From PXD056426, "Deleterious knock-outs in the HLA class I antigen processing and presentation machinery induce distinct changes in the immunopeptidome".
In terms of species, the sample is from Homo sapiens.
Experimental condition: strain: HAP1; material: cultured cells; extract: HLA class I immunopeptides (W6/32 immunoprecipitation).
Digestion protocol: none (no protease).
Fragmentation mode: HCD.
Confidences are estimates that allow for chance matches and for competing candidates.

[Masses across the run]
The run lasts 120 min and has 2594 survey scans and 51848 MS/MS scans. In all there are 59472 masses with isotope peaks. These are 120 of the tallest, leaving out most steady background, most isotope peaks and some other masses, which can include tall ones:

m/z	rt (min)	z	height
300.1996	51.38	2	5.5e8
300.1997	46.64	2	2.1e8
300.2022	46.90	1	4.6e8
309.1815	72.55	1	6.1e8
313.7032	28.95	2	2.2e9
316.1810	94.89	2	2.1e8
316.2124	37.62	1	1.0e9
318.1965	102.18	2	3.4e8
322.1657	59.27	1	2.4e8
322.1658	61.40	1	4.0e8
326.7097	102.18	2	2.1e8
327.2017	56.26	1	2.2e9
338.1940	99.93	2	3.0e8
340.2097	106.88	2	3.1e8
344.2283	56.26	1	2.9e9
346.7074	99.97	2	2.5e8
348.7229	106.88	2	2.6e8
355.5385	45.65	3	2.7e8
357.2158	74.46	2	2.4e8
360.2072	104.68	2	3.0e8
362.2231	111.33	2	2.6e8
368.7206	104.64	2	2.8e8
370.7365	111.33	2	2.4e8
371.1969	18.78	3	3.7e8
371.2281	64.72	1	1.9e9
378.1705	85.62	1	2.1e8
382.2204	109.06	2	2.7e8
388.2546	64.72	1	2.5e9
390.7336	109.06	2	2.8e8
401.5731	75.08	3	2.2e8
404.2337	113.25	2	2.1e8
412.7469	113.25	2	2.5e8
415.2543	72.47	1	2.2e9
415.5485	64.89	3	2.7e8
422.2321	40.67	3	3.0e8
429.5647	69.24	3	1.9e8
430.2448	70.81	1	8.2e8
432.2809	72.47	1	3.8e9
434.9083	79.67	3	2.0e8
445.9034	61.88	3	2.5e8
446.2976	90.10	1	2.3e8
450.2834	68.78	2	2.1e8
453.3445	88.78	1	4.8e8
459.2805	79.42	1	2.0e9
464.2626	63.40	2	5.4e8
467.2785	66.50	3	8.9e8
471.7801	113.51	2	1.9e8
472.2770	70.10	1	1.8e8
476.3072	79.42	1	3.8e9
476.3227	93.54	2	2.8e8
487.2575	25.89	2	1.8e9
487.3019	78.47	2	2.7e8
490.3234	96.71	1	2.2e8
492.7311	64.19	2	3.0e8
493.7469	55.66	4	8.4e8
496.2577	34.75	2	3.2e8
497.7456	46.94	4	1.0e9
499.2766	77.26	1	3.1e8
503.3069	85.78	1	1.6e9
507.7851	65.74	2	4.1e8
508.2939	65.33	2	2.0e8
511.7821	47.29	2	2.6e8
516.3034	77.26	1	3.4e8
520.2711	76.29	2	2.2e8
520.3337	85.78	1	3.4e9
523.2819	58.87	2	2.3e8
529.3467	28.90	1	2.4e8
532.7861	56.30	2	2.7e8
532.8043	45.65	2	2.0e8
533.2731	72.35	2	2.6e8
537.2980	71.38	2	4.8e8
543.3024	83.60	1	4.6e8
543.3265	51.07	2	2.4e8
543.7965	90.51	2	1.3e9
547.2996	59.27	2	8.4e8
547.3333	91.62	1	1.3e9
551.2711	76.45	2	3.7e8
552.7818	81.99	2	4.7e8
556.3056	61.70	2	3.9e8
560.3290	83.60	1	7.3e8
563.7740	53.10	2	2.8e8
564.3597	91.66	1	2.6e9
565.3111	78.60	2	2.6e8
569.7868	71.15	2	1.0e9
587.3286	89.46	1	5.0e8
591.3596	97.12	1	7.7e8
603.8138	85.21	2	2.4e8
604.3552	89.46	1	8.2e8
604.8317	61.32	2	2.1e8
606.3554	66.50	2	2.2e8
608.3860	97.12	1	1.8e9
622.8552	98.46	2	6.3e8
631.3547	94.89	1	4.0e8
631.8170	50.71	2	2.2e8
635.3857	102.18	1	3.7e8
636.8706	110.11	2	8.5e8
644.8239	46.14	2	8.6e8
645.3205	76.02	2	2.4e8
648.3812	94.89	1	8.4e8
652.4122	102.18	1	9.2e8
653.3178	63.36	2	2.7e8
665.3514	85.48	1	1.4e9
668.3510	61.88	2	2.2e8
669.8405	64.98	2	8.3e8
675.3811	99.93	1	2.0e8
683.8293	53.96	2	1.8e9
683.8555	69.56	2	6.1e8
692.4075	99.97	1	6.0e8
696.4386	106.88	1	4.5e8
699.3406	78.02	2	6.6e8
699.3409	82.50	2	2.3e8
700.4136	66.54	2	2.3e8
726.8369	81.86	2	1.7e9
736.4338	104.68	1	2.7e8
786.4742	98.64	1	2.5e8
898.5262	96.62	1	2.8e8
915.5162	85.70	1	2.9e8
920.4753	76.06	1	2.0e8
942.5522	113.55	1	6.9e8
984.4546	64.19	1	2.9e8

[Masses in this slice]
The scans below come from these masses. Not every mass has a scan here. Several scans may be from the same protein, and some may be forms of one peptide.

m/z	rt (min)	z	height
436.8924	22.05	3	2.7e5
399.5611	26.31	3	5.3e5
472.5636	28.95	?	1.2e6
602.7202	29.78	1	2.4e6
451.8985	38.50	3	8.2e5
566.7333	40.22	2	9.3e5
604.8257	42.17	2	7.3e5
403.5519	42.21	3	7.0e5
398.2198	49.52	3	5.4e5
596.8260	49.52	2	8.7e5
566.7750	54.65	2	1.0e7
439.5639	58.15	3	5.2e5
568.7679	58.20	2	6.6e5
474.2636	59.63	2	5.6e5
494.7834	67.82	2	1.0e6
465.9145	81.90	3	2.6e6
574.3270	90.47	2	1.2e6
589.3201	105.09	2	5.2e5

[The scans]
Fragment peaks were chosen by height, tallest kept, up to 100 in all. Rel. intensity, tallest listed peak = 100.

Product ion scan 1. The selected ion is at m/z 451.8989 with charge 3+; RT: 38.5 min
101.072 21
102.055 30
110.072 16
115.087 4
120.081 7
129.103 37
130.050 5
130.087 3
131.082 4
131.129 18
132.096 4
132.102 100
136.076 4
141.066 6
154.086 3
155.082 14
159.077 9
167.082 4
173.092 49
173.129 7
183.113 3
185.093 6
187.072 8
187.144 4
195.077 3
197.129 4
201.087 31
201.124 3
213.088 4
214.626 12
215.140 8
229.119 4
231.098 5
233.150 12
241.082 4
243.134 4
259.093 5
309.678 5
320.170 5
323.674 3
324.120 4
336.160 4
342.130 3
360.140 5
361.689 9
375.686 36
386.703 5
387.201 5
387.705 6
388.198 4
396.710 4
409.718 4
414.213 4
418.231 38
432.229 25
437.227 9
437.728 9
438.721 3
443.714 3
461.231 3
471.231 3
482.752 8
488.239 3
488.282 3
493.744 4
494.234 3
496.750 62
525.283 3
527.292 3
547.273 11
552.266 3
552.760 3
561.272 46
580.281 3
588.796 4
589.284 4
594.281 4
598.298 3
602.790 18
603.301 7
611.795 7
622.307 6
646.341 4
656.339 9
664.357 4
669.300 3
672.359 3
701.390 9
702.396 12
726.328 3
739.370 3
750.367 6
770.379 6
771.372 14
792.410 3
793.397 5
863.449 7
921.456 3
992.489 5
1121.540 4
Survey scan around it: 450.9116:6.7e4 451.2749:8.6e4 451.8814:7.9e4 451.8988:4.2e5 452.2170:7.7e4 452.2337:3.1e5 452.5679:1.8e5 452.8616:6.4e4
Best hit: AEQHRQIEETL
ID confidence: 0.99
Source protein: Hexokinase-1 (HK1, P19367)
Labelled peaks: Q immonium 101.072, E immonium 102.055, H immonium 110.072, y1 132.102, a2 173.092, b2 201.087, int ET-H2O 213.088, y2-H2O 215.140, int ET 231.098, y2 233.150, int EE-H2O 241.082, int IE 243.134, int EE 259.093, int EET-H2O 342.130, int EET 360.140, b6++ 375.686, b7++ 432.229, b8-NH3++ 488.239, b8++ 496.750, int RQIE 527.292, b9-H2O++ 552.266, b9-NH3++ 552.760, b9++ 561.272, b10-H2O++ 602.790, b10++ 611.795, b5 622.307, b6 750.367, b7 863.449, b8 992.489, b9 1121.540

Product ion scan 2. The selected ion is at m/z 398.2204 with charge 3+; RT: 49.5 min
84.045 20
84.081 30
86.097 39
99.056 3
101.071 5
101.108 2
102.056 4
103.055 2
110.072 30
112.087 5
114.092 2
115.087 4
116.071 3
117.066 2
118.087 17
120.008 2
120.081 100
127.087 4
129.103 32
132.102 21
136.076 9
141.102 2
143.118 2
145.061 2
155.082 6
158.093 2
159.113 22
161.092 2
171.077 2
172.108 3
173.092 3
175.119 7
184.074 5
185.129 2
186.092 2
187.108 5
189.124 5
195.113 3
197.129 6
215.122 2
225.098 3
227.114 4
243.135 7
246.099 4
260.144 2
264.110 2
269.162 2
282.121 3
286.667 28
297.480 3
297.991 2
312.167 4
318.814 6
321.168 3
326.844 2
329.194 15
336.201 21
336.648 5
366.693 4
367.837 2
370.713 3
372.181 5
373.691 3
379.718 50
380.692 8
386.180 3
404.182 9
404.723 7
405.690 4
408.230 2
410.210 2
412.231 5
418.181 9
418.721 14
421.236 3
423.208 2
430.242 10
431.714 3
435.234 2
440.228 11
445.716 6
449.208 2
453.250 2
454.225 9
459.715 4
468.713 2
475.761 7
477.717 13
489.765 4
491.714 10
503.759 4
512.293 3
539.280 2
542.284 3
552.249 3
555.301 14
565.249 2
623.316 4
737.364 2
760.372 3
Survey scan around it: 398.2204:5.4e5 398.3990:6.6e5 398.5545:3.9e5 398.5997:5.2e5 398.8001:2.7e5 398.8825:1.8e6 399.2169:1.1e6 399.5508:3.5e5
Best hit: KMYEKVGPQL
ID confidence: 0.90
Source protein: ATPase MORC2 (MORC2, Q9Y6X9)
Labelled peaks: E-H2O immonium 84.045, K-NH3 immonium 84.081, L/I immonium 86.097, Q immonium 101.071, a1 101.108, E immonium 102.056, y1-H2O 114.092, y1 132.102, Y immonium 136.076, y2-NH3 243.135, b2 260.144, b7-NH3++ 410.210, b7++ 418.721, b3 423.208, b4 552.249

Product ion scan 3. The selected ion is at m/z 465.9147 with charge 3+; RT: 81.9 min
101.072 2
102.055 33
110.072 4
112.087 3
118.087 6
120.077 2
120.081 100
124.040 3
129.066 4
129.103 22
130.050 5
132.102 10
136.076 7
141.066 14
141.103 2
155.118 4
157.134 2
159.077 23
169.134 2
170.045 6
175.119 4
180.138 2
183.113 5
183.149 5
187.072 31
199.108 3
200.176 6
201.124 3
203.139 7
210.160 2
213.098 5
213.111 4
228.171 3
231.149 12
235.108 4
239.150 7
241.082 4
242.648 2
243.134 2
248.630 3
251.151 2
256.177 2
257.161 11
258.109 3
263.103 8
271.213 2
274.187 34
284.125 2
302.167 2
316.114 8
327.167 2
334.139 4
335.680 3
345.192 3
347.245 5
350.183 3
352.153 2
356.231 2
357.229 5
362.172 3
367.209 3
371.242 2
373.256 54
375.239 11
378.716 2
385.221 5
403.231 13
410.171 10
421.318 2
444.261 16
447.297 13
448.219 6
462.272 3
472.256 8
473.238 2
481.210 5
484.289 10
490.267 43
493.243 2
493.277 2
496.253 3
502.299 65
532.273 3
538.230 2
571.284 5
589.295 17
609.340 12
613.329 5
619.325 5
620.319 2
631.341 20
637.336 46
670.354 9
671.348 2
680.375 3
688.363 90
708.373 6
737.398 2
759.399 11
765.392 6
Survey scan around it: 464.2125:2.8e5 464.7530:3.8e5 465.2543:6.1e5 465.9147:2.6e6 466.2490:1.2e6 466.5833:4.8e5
Best hit: KVFDFAGEEVRV
ID confidence: 0.99
Source protein: Craniofacial development protein 1 (CFDP1, Q9UEE9)
Labelled peaks: int AG-CO 101.072, E immonium 102.055, R-NH3 immonium 112.087, y1 118.087, F immonium 120.081, int AG 129.066, int GE-CO 159.077, int GE 187.072, a2 200.176, b2-H2O 210.160, b2 228.171, int FD-CO 235.108, y4-H2O++ 242.648, y2-H2O 256.177, y2-NH3 257.161, int AGE 258.109, int FD 263.103, y2 274.187, int GEE 316.114, int DFA 334.139, y6-H2O++ 335.680, a3 347.245, y3-NH3 356.231, b3-H2O 357.229, int VFD 362.172, int EVR-H2O 367.209, y3 373.256, b3 375.239, int EVR 385.221, int FDF 410.171, a4 462.272, b4-H2O 472.256, b4-NH3 473.238, int FDFA 481.210, y4-H2O 484.289, b4 490.267, y4 502.299, a5 609.340, y5-H2O 613.329, b5-H2O 619.325, y5 631.341, b5 637.336, y6-H2O 670.354, a6 680.375, y6 688.363, b6 708.373, a7 737.398, y7 759.399, b7 765.392

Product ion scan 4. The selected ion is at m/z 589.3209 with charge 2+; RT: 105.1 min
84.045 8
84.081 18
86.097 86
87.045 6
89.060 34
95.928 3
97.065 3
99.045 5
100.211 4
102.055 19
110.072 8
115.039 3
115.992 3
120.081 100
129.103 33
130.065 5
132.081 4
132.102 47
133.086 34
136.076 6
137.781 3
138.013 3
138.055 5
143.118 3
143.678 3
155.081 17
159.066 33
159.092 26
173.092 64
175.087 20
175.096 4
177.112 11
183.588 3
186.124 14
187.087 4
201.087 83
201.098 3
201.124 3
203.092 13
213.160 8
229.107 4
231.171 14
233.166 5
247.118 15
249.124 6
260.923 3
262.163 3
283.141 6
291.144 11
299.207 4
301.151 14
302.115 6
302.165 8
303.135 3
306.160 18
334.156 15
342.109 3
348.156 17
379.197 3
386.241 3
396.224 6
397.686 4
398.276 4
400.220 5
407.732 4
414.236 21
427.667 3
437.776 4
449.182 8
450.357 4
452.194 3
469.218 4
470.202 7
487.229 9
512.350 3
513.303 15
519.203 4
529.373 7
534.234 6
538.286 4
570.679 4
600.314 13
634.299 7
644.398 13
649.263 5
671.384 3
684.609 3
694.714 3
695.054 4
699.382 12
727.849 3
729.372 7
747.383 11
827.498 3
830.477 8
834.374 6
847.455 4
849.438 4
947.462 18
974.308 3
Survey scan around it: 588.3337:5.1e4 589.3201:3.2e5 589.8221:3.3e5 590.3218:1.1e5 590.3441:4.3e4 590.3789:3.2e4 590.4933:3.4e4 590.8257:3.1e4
Best hit: AEFWDGKIVL
ID confidence: 0.99
Source protein: N-acetyltransferase ESCO2 (ESCO2, Q56NI9)
Labelled peaks: E-H2O immonium 84.045, K-NH3 immonium 84.081, L/I immonium 86.097, E immonium 102.055, F immonium 120.081, y1 132.102, W immonium 159.092, a2 173.092, int GK 186.124, b2 201.087, y2-H2O 213.160, y2 231.171, int GKI 299.207, int DGK 301.151, int WD 302.115, int FW-CO 306.160, int FW 334.156, b3 348.156, int GKIV 398.276, int DGKI 414.236, int FWD 449.182, int WDGK 487.229, y5-NH3 512.350, y5 529.373, b4 534.234, y6 644.398, b5 649.263, y7 830.477, b7 834.374, b8 947.462

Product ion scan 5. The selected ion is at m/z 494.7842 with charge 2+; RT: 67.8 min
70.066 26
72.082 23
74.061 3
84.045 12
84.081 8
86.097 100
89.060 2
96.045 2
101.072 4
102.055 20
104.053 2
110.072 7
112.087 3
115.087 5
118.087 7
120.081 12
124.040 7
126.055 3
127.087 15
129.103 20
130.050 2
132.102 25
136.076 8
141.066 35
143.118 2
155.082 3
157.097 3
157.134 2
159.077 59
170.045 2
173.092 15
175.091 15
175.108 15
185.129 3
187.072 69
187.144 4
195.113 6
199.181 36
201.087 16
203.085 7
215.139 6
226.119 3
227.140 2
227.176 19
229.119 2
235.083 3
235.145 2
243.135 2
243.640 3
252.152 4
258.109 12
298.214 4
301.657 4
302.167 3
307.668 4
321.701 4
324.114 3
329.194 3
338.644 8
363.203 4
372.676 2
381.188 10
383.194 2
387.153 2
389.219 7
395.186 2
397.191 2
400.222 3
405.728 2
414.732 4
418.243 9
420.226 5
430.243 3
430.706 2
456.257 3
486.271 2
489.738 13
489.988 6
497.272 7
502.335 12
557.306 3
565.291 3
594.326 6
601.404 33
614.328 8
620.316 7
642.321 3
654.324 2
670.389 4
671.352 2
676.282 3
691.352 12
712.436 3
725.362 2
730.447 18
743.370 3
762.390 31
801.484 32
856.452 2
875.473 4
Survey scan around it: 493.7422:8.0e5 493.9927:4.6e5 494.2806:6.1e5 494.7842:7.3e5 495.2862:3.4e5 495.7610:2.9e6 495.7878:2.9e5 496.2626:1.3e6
Best hit: LLAGMAGGVTV
ID confidence: 0.75
Source protein: Cytospin-A (SPECC1L, Q69YQ0), if the peptide is right
Labelled peaks: V immonium 72.082, T immonium 74.061, L/I immonium 86.097, M immonium 104.053, y1 118.087, a2 199.181, b2 227.176, b3 298.214, b5 486.271, b6 557.306, b7 614.328, b8 671.352, y8 691.352, y9 762.390, y10 875.473
Apparently also in the isolation window: AMPPPPPQGV (2+), giving y2 175.108, b2 203.085, b4 397.191, y4 400.222, y5 497.272, y6 594.326

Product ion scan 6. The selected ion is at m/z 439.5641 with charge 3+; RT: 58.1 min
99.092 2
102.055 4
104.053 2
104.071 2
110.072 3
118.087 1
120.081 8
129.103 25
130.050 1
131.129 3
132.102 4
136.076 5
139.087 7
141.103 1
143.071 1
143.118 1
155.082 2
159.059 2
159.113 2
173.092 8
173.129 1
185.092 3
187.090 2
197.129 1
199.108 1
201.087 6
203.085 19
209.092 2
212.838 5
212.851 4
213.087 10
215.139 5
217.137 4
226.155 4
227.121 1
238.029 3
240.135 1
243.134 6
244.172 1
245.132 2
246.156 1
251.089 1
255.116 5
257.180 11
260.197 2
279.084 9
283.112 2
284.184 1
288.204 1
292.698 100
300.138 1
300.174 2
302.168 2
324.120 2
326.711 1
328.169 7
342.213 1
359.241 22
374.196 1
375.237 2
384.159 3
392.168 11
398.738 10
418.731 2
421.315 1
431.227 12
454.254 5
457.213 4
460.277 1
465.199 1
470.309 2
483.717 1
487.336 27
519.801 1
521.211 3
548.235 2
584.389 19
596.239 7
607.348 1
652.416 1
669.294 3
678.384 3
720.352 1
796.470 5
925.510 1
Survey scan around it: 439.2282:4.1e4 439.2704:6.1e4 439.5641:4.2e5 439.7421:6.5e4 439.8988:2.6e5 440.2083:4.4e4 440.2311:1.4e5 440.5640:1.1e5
Best hit: M(+15.99)MLEPDPKLRA
ID confidence: 0.60
Other possibilities: MM(+15.99)LEPDPKLRA (prob. 0.35)
Source protein: Membrane-associated tyrosine- and threonine-specific cdc2-inhibitory kinase (PKMYT1, Q99640)
Labelled peaks, assuming the first: E immonium 102.055, M immonium 104.053, int PD-CO 185.092, int PD 213.087, int LE-CO 215.139, int ML-CO 217.137, int PK 226.155, int LE 243.134, y4++ 244.172, int ML 245.132, y2 246.156, a2 251.089, b2 279.084, y5-NH3++ 284.184, y5++ 292.698, b3-CH4SO 328.169, y3-NH3 342.213, y3 359.241, b3 392.168, y7++ 398.738, y8-H2O++ 454.254, b4-CH4SO 457.213, y4-NH3 470.309, y4 487.336, y9++ 519.801, b4 521.211, y5 584.389, b6-CH4SO 669.294, y7 796.470, y8 925.510

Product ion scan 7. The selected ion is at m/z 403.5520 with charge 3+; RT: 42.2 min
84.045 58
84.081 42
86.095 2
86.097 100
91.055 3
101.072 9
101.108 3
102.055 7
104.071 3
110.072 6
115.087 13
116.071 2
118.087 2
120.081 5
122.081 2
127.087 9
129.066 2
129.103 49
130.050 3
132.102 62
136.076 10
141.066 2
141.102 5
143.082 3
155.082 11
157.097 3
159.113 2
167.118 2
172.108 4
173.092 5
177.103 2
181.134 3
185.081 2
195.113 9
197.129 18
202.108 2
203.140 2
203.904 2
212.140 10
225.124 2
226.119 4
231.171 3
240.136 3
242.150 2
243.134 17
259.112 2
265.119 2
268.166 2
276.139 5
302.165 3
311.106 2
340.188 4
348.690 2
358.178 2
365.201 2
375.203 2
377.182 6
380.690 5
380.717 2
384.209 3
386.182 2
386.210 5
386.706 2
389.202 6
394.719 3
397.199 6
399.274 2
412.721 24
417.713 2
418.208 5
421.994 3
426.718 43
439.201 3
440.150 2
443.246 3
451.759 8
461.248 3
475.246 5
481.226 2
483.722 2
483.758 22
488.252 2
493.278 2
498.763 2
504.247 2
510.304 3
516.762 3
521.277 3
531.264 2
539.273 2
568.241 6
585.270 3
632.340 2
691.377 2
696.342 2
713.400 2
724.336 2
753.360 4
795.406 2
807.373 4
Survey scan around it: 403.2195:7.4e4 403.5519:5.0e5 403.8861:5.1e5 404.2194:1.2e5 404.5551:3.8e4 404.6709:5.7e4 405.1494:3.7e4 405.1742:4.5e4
Against scan 2, this peptide measures about 15.99 Da heavier. Shared peaks include that scan's y1. Moved by the same mass, divided by the ion's charge: that scan's b2 to 276.139, b3 to 439.201, b4 to 568.241, b7++ to 426.718.
Best hit: KM(+15.99)YEKVGPQL
ID confidence: 0.99
Source protein: ATPase MORC2 (MORC2, Q9Y6X9)
Labelled peaks: E-H2O immonium 84.045, K-NH3 immonium 84.081, L/I immonium 86.097, Q immonium 101.072, a1 101.108, E immonium 102.055, y1 132.102, Y immonium 136.076, b2-CH4SO 212.140, y2-H2O 242.150, y2-NH3 243.134, b2-NH3 259.112, b2 276.139, y3-NH3 340.188, b3-CH4SO 375.203, b6-H2O++ 389.202, b7-H2O++ 417.713, b7-NH3++ 418.208, b7++ 426.718, b3 439.201, int M(+15.99)YE 440.150, b8++ 475.246, b4-CH4SO 504.247, b9++ 539.273, b4 568.241, b5-CH4SO 632.340, b5 696.342, b6 795.406

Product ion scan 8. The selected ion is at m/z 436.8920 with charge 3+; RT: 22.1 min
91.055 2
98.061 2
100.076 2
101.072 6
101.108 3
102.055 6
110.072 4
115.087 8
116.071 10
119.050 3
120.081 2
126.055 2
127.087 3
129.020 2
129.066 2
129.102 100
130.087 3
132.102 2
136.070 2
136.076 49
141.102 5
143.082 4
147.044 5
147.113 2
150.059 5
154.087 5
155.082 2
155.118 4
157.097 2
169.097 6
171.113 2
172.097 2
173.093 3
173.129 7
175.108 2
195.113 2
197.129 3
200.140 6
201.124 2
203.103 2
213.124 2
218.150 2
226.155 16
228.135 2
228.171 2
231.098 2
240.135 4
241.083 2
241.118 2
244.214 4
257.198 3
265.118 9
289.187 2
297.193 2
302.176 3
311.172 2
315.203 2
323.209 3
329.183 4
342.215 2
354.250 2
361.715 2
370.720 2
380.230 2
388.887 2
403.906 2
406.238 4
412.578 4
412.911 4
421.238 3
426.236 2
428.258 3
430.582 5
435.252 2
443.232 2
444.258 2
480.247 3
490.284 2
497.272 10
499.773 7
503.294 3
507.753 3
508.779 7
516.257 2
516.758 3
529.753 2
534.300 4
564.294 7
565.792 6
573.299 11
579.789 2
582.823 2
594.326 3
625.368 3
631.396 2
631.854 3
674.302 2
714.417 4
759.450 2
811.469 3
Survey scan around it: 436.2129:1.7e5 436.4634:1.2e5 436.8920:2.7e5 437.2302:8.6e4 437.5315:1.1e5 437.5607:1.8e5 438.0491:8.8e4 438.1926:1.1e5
Best hit: YEEQQKRQSL
ID confidence: 0.99
Source protein: Zinc finger protein 609 (ZNF609, O15014)
Labelled peaks: Q immonium 101.072, K immonium 101.108, E immonium 102.055, y1 132.102, Y immonium 136.076, y2-H2O 201.124, a2 265.118, y3-H2O 329.183, y6++ 380.230, y7-H2O++ 435.252, y7++ 444.258, y8-H2O++ 499.773, y4 503.294, y8++ 508.779, y9-H2O++ 564.294, y9++ 573.299, y5 631.396, y6 759.450

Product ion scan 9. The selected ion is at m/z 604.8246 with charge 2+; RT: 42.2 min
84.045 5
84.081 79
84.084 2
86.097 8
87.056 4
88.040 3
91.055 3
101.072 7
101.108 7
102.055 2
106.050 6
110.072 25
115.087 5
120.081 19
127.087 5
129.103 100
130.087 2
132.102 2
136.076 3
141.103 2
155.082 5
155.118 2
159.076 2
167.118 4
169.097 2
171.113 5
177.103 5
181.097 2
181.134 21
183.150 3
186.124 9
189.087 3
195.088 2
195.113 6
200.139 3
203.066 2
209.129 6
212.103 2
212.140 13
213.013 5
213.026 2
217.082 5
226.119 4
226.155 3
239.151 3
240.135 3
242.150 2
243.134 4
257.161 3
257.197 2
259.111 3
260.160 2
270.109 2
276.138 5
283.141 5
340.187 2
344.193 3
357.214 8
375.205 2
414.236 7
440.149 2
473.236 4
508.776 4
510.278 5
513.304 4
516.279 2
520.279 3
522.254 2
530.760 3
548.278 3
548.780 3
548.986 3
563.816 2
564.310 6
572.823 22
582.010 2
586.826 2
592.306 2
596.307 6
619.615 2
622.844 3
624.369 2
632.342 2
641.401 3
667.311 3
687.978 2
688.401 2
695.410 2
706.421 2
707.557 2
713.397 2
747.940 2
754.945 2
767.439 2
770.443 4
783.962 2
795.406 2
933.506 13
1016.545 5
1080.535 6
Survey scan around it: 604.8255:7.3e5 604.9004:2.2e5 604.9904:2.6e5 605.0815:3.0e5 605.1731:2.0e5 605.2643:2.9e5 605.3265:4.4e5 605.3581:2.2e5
Same neutral mass as scan 7, at another charge and at about the same time. Recurring here: scan 7's b2, b6 and y1.
Best hit: KM(+15.99)YEKVGPQL
ID confidence: 0.99
Source protein: ATPase MORC2 (MORC2, Q9Y6X9)
Labelled peaks: E-H2O immonium 84.045, K-NH3 immonium 84.081, L/I immonium 86.097, Q immonium 101.072, a1 101.108, E immonium 102.055, y1 132.102, Y immonium 136.076, b2-CH4SO 212.140, y2-H2O 242.150, y2-NH3 243.134, b2-NH3 259.111, y2 260.160, b2 276.138, y3-NH3 340.187, y3 357.214, b3-CH4SO 375.205, y4 414.236, y5 513.304, b9-NH3++ 530.760, p-CH4SO++ 572.823, p-NH3++ 596.307, y6-NH3 624.369, b5-CH4SO 632.342, y6 641.401, y7 770.443, b6 795.406, y8 933.506, y9-CH4SO 1016.545, y9 1080.535

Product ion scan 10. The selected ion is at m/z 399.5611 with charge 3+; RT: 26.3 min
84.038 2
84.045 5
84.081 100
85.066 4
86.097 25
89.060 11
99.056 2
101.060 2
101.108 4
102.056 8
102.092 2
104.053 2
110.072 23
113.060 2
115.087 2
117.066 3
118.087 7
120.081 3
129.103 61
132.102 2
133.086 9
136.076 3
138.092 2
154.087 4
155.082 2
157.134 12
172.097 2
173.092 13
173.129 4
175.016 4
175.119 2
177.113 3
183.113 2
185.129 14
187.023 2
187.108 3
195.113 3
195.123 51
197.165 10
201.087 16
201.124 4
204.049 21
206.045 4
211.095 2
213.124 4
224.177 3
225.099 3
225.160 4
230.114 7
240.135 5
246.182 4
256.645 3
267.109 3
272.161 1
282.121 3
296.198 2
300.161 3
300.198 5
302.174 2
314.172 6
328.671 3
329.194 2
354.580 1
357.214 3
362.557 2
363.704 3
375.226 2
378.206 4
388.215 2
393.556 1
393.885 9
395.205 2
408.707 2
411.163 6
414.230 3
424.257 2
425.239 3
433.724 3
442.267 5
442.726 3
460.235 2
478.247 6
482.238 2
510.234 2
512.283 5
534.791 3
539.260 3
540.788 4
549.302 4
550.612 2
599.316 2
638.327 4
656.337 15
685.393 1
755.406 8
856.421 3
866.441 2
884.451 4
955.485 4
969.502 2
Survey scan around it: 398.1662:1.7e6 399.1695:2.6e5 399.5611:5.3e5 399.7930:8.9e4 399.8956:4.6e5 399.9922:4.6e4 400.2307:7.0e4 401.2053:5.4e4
Best hit: KLAEVGSHEKV
ID confidence: 0.99
Source protein: Membrane-associated tyrosine- and threonine-specific cdc2-inhibitory kinase (PKMYT1, Q99640)
Labelled peaks: E-H2O immonium 84.045, K-NH3 immonium 84.081, L/I immonium 86.097, a1 101.108, E immonium 102.056, H immonium 110.072, y1 118.087, b4-NH3++ 213.124, b2-H2O 224.177, b2-NH3 225.160, y2 246.182, y4++ 256.645, int GSH 282.121, b3-NH3 296.198, y5++ 300.161, int LAE 314.172, y6++ 328.671, y3-H2O 357.214, y3 375.226, y7++ 378.206, p-H2O+++ 393.556, p-NH3+++ 393.885, int HEK 395.205, int GSHE 411.163, b4-H2O 424.257, b4-NH3 425.239, y8-H2O++ 433.724, b4 442.267, y8++ 442.726, y9++ 478.247, int SHEK 482.238, y4 512.283, y10++ 534.791, y5 599.316, y6-H2O 638.327, y6 656.337, b7 685.393, y7 755.406, y8-H2O 866.441, y8 884.451, y9 955.485

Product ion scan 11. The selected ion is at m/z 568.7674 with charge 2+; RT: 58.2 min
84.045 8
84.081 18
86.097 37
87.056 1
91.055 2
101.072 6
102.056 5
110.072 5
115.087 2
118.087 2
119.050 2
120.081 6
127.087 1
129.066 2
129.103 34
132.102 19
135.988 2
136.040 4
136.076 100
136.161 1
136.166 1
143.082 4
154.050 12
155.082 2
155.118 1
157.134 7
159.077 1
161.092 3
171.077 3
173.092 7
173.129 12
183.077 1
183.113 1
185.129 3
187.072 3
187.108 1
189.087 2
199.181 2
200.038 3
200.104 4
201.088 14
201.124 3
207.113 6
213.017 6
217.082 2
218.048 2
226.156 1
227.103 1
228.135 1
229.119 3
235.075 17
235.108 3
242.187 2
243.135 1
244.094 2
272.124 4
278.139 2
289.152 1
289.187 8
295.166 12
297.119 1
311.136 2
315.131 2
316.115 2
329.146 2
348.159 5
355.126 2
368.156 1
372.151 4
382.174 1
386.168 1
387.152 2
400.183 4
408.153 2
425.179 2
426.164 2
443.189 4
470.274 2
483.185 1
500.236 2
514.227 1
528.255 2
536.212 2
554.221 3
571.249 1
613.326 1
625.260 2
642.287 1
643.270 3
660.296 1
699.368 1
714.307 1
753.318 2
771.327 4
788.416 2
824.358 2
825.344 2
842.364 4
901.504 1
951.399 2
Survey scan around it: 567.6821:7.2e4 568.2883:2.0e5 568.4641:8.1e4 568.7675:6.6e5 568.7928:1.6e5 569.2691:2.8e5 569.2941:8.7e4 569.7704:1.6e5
Best hit: AEAQGGEQAYL
ID confidence: 0.99
Source protein: Gamma-tubulin complex component 6 (TUBGCP6, Q96RT7)
Labelled peaks: E-H2O immonium 84.045, L/I immonium 86.097, Q immonium 101.072, E immonium 102.056, y1 132.102, Y immonium 136.076, int GE-CO 159.077, a2 173.092, b2-H2O 183.077, int GE 187.072, int AQ 200.104, b2 201.088, int AY-CO 207.113, int AY 235.108, int GGE 244.094, b3 272.124, y2 295.166, int GEQ-H2O 297.119, int EAQ-H2O 311.136, int GEQ 315.131, int EAQ 329.146, int QGGE 372.151, b4-H2O 382.174, int EAQG 386.168, b4 400.183, b6 514.227, b7-H2O 625.260, b7 643.270, b8-H2O 753.318, b8 771.327, b9-H2O 824.358, b9-NH3 825.344, b9 842.364

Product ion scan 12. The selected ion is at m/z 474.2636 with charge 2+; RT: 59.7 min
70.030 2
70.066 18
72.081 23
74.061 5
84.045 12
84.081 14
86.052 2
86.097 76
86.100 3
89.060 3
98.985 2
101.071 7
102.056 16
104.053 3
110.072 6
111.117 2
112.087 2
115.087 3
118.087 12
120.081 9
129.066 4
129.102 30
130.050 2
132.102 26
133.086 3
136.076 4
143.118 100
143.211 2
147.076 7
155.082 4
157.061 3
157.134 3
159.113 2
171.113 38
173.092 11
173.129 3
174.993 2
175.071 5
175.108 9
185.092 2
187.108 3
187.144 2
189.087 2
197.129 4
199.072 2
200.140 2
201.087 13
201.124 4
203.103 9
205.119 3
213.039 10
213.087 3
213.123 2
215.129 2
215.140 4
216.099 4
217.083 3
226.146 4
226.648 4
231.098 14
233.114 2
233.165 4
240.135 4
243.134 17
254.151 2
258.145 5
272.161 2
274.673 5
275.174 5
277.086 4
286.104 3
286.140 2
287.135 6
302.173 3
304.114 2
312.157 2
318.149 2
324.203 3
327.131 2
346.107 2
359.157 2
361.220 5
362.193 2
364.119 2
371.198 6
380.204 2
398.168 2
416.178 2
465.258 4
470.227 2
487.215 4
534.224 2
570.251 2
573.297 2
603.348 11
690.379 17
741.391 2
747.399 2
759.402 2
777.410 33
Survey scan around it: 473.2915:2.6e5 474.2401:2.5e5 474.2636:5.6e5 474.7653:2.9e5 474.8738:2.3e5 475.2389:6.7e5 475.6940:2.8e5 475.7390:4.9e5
Best hit: GLSSELRSV
ID confidence: 0.90
Source protein: Membrane-associated tyrosine- and threonine-specific cdc2-inhibitory kinase (PKMYT1, Q99640)
Labelled peaks: V immonium 72.081, E-H2O immonium 84.045, L/I immonium 86.097, E immonium 102.056, R-NH3 immonium 112.087, y1 118.087, a2 143.118, int SS-CO 147.076, int SS-H2O 157.061, b2 171.113, int LS-CO 173.129, int SS 175.071, y2-H2O 187.108, int SE-CO 189.087, int SE-H2O 199.072, int LS 201.124, y2 205.119, int EL-CO 215.140, int SE 217.083, b3-H2O 240.135, int EL 243.134, b3 258.145, int SSE-H2O 286.104, int SSE 304.114, y3 361.220, y7-H2O++ 380.204, p-H2O++ 465.258, y5 603.348, y6 690.379, y7-H2O 759.402, y7 777.410

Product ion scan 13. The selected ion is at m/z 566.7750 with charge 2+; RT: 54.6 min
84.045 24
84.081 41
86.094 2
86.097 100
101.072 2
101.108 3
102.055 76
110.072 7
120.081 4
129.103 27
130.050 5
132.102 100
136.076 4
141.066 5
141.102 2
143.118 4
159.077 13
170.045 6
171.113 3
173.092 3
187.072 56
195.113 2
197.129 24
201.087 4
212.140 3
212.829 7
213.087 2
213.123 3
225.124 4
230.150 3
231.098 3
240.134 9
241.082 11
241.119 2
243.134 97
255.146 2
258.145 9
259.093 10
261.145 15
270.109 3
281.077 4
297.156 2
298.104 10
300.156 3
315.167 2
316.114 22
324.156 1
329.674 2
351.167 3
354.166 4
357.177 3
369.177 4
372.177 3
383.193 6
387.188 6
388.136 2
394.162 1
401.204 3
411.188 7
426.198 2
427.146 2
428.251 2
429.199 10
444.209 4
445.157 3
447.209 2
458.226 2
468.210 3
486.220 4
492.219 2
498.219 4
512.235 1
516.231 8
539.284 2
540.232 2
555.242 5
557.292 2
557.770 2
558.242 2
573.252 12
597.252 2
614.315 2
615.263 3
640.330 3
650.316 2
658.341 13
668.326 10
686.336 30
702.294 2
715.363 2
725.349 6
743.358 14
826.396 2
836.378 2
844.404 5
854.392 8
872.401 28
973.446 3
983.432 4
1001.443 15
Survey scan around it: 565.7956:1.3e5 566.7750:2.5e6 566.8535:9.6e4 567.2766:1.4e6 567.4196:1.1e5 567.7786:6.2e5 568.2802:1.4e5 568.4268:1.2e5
Best hit: KEEEGIGEEL
ID confidence: 0.99
Source protein: Craniofacial development protein 1 (CFDP1, Q9UEE9)
Labelled peaks: E-H2O immonium 84.045, K-NH3 immonium 84.081, L/I immonium 86.097, a1 101.108, E immonium 102.055, y1 132.102, int GI-CO 143.118, int EG-CO 159.077, int GI 171.113, int EG 187.072, a2 230.150, int EE-CO 231.098, b2-H2O 240.134, int EE-H2O 241.082, b2-NH3 241.119, y2-H2O 243.134, b2 258.145, int EE 259.093, y2 261.145, int EEG-H2O 298.104, int EGI 300.156, int EEG 316.114, int EGIG 357.177, b3-H2O 369.177, y3-H2O 372.177, b3 387.188, int EEE 388.136, y4-H2O 429.199, int EEEG 445.157, y4 447.209, b9-H2O++ 492.219, b4-H2O 498.219, b4 516.231, b5-H2O 555.242, p-H2O++ 557.770, b5 573.252, a6 658.341, b6-H2O 668.326, b6 686.336, a7 715.363, b7-H2O 725.349, b7 743.358, a8 844.404, b8-H2O 854.392, b8 872.401, a9 973.446, b9-H2O 983.432, b9 1001.443

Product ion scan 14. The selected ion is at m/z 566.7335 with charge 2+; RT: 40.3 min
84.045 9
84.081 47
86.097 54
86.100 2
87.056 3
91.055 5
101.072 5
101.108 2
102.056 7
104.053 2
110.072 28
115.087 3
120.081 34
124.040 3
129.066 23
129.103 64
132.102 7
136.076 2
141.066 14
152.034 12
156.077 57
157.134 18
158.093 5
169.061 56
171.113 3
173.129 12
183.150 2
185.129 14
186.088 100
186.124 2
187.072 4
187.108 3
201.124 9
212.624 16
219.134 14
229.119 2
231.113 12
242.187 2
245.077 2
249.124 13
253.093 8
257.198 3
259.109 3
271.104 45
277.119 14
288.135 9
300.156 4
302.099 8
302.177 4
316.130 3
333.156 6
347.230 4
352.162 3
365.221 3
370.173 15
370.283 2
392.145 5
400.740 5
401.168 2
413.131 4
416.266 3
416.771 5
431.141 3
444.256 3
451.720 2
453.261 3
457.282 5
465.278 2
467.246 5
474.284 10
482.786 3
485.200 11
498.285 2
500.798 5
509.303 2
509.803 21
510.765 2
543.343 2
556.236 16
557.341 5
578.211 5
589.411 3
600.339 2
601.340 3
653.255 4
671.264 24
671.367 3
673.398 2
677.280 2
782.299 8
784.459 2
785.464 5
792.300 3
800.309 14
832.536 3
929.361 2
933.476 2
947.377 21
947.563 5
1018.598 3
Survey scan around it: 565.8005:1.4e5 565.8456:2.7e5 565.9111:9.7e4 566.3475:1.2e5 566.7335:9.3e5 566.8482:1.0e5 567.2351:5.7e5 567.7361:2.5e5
Best hit: GQFEDADVDH
ID confidence: 0.99
Source protein: Methylosome subunit pICln (CLNS1A, P54105)
Labelled peaks: E-H2O immonium 84.045, Q immonium 101.072, E immonium 102.056, H immonium 110.072, F immonium 120.081, y1 156.077, a2 158.093, b2-NH3 169.061, b2 186.088, int DA 187.072, int ED 245.077, int FE-CO 249.124, y2-H2O 253.093, int FE-H2O 259.109, y2 271.104, int FE 277.119, int DAD 302.099, b3-NH3 316.130, b3 333.156, y3-H2O 352.162, y3 370.173, int FED 392.145, int DADV 401.168, int EDAD 431.141, y4 485.200, y5 556.236, y6-H2O 653.255, y6 671.264, y7-H2O 782.299, y7 800.309, y8-H2O 929.361, y8 947.377

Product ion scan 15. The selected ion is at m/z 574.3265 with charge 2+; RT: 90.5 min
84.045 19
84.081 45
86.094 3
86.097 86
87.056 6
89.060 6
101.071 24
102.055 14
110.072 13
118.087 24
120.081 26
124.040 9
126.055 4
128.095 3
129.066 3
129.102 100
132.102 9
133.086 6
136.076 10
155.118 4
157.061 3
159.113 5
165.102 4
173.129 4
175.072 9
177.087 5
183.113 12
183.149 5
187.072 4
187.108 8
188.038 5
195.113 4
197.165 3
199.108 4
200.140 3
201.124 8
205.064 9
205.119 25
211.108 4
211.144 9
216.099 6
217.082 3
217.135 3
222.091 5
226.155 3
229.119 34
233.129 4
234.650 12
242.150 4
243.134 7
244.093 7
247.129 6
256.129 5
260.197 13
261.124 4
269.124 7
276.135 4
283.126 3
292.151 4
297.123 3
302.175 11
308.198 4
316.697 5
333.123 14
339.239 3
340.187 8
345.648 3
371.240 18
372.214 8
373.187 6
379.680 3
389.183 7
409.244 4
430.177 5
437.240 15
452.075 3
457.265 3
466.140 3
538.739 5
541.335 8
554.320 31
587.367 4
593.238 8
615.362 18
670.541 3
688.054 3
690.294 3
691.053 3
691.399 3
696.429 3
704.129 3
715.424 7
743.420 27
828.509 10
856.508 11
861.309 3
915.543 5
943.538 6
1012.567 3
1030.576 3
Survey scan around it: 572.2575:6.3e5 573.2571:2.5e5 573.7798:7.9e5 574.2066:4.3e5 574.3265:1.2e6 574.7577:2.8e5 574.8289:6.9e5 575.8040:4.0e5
Best hit: RTLPFQLSSV
ID confidence: 0.85
Source protein: ATPase MORC2 (MORC2, Q9Y6X9)
Labelled peaks: Q-NH3 immonium 84.045, L/I immonium 86.097, Q immonium 101.071, y1 118.087, F immonium 120.081, y2-H2O 187.108, y2 205.119, y3 292.151, b3 371.240, b6++ 372.214, int PFQ 373.187, a5 587.367, b5 615.362, a6 715.424, b6 743.420, a7 828.509, b7 856.508, a8 915.543, b8 943.538, b9-H2O 1012.567, b9 1030.576

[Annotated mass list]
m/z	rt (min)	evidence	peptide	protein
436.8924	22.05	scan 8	YEEQQKRQSL	ZNF609
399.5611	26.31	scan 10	KLAEVGSHEKV	PKMYT1
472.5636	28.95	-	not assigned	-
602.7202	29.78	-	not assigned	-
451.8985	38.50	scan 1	AEQHRQIEETL	HK1
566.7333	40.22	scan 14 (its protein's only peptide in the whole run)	GQFEDADVDH	CLNS1A (rests on one peptide)
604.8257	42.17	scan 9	KM(+15.99)YEKVGPQL	MORC2
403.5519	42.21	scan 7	KM(+15.99)YEKVGPQL	MORC2
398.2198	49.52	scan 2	KMYEKVGPQL	MORC2
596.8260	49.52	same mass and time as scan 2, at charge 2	KMYEKVGPQL	MORC2
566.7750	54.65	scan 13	KEEEGIGEEL	CFDP1
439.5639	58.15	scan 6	M(+15.99)MLEPDPKLRA (site uncertain)	PKMYT1
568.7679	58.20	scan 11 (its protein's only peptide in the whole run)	AEAQGGEQAYL	TUBGCP6 (rests on one peptide)
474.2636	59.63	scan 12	GLSSELRSV	PKMYT1
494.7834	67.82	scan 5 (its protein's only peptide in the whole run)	LLAGMAGGVTV (uncertain)	SPECC1L, if the peptide is right (rests on one peptide)
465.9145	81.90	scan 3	KVFDFAGEEVRV	CFDP1
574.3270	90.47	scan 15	RTLPFQLSSV	MORC2
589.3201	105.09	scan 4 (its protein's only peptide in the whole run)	AEFWDGKIVL	ESCO2 (rests on one peptide)

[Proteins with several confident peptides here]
- Scans 2, 7, 9 and 15: 2 peptides of ATPase MORC2 (MORC2, Q9Y6X9). These scans cover residues 392-401 and 506-515 of its 1032 residues.
- Scans 3 and 13: 2 peptides of Craniofacial development protein 1 (CFDP1, Q9UEE9). These scans cover residues 167-178 and 252-261 of its 299 residues.
- Scans 6, 10 and 12: 3 peptides of Membrane-associated tyrosine- and threonine-specific cdc2-inhibitory kinase (PKMYT1, Q99640). These scans cover residues 154-164, 327-335 and 338-348 of its 499 residues.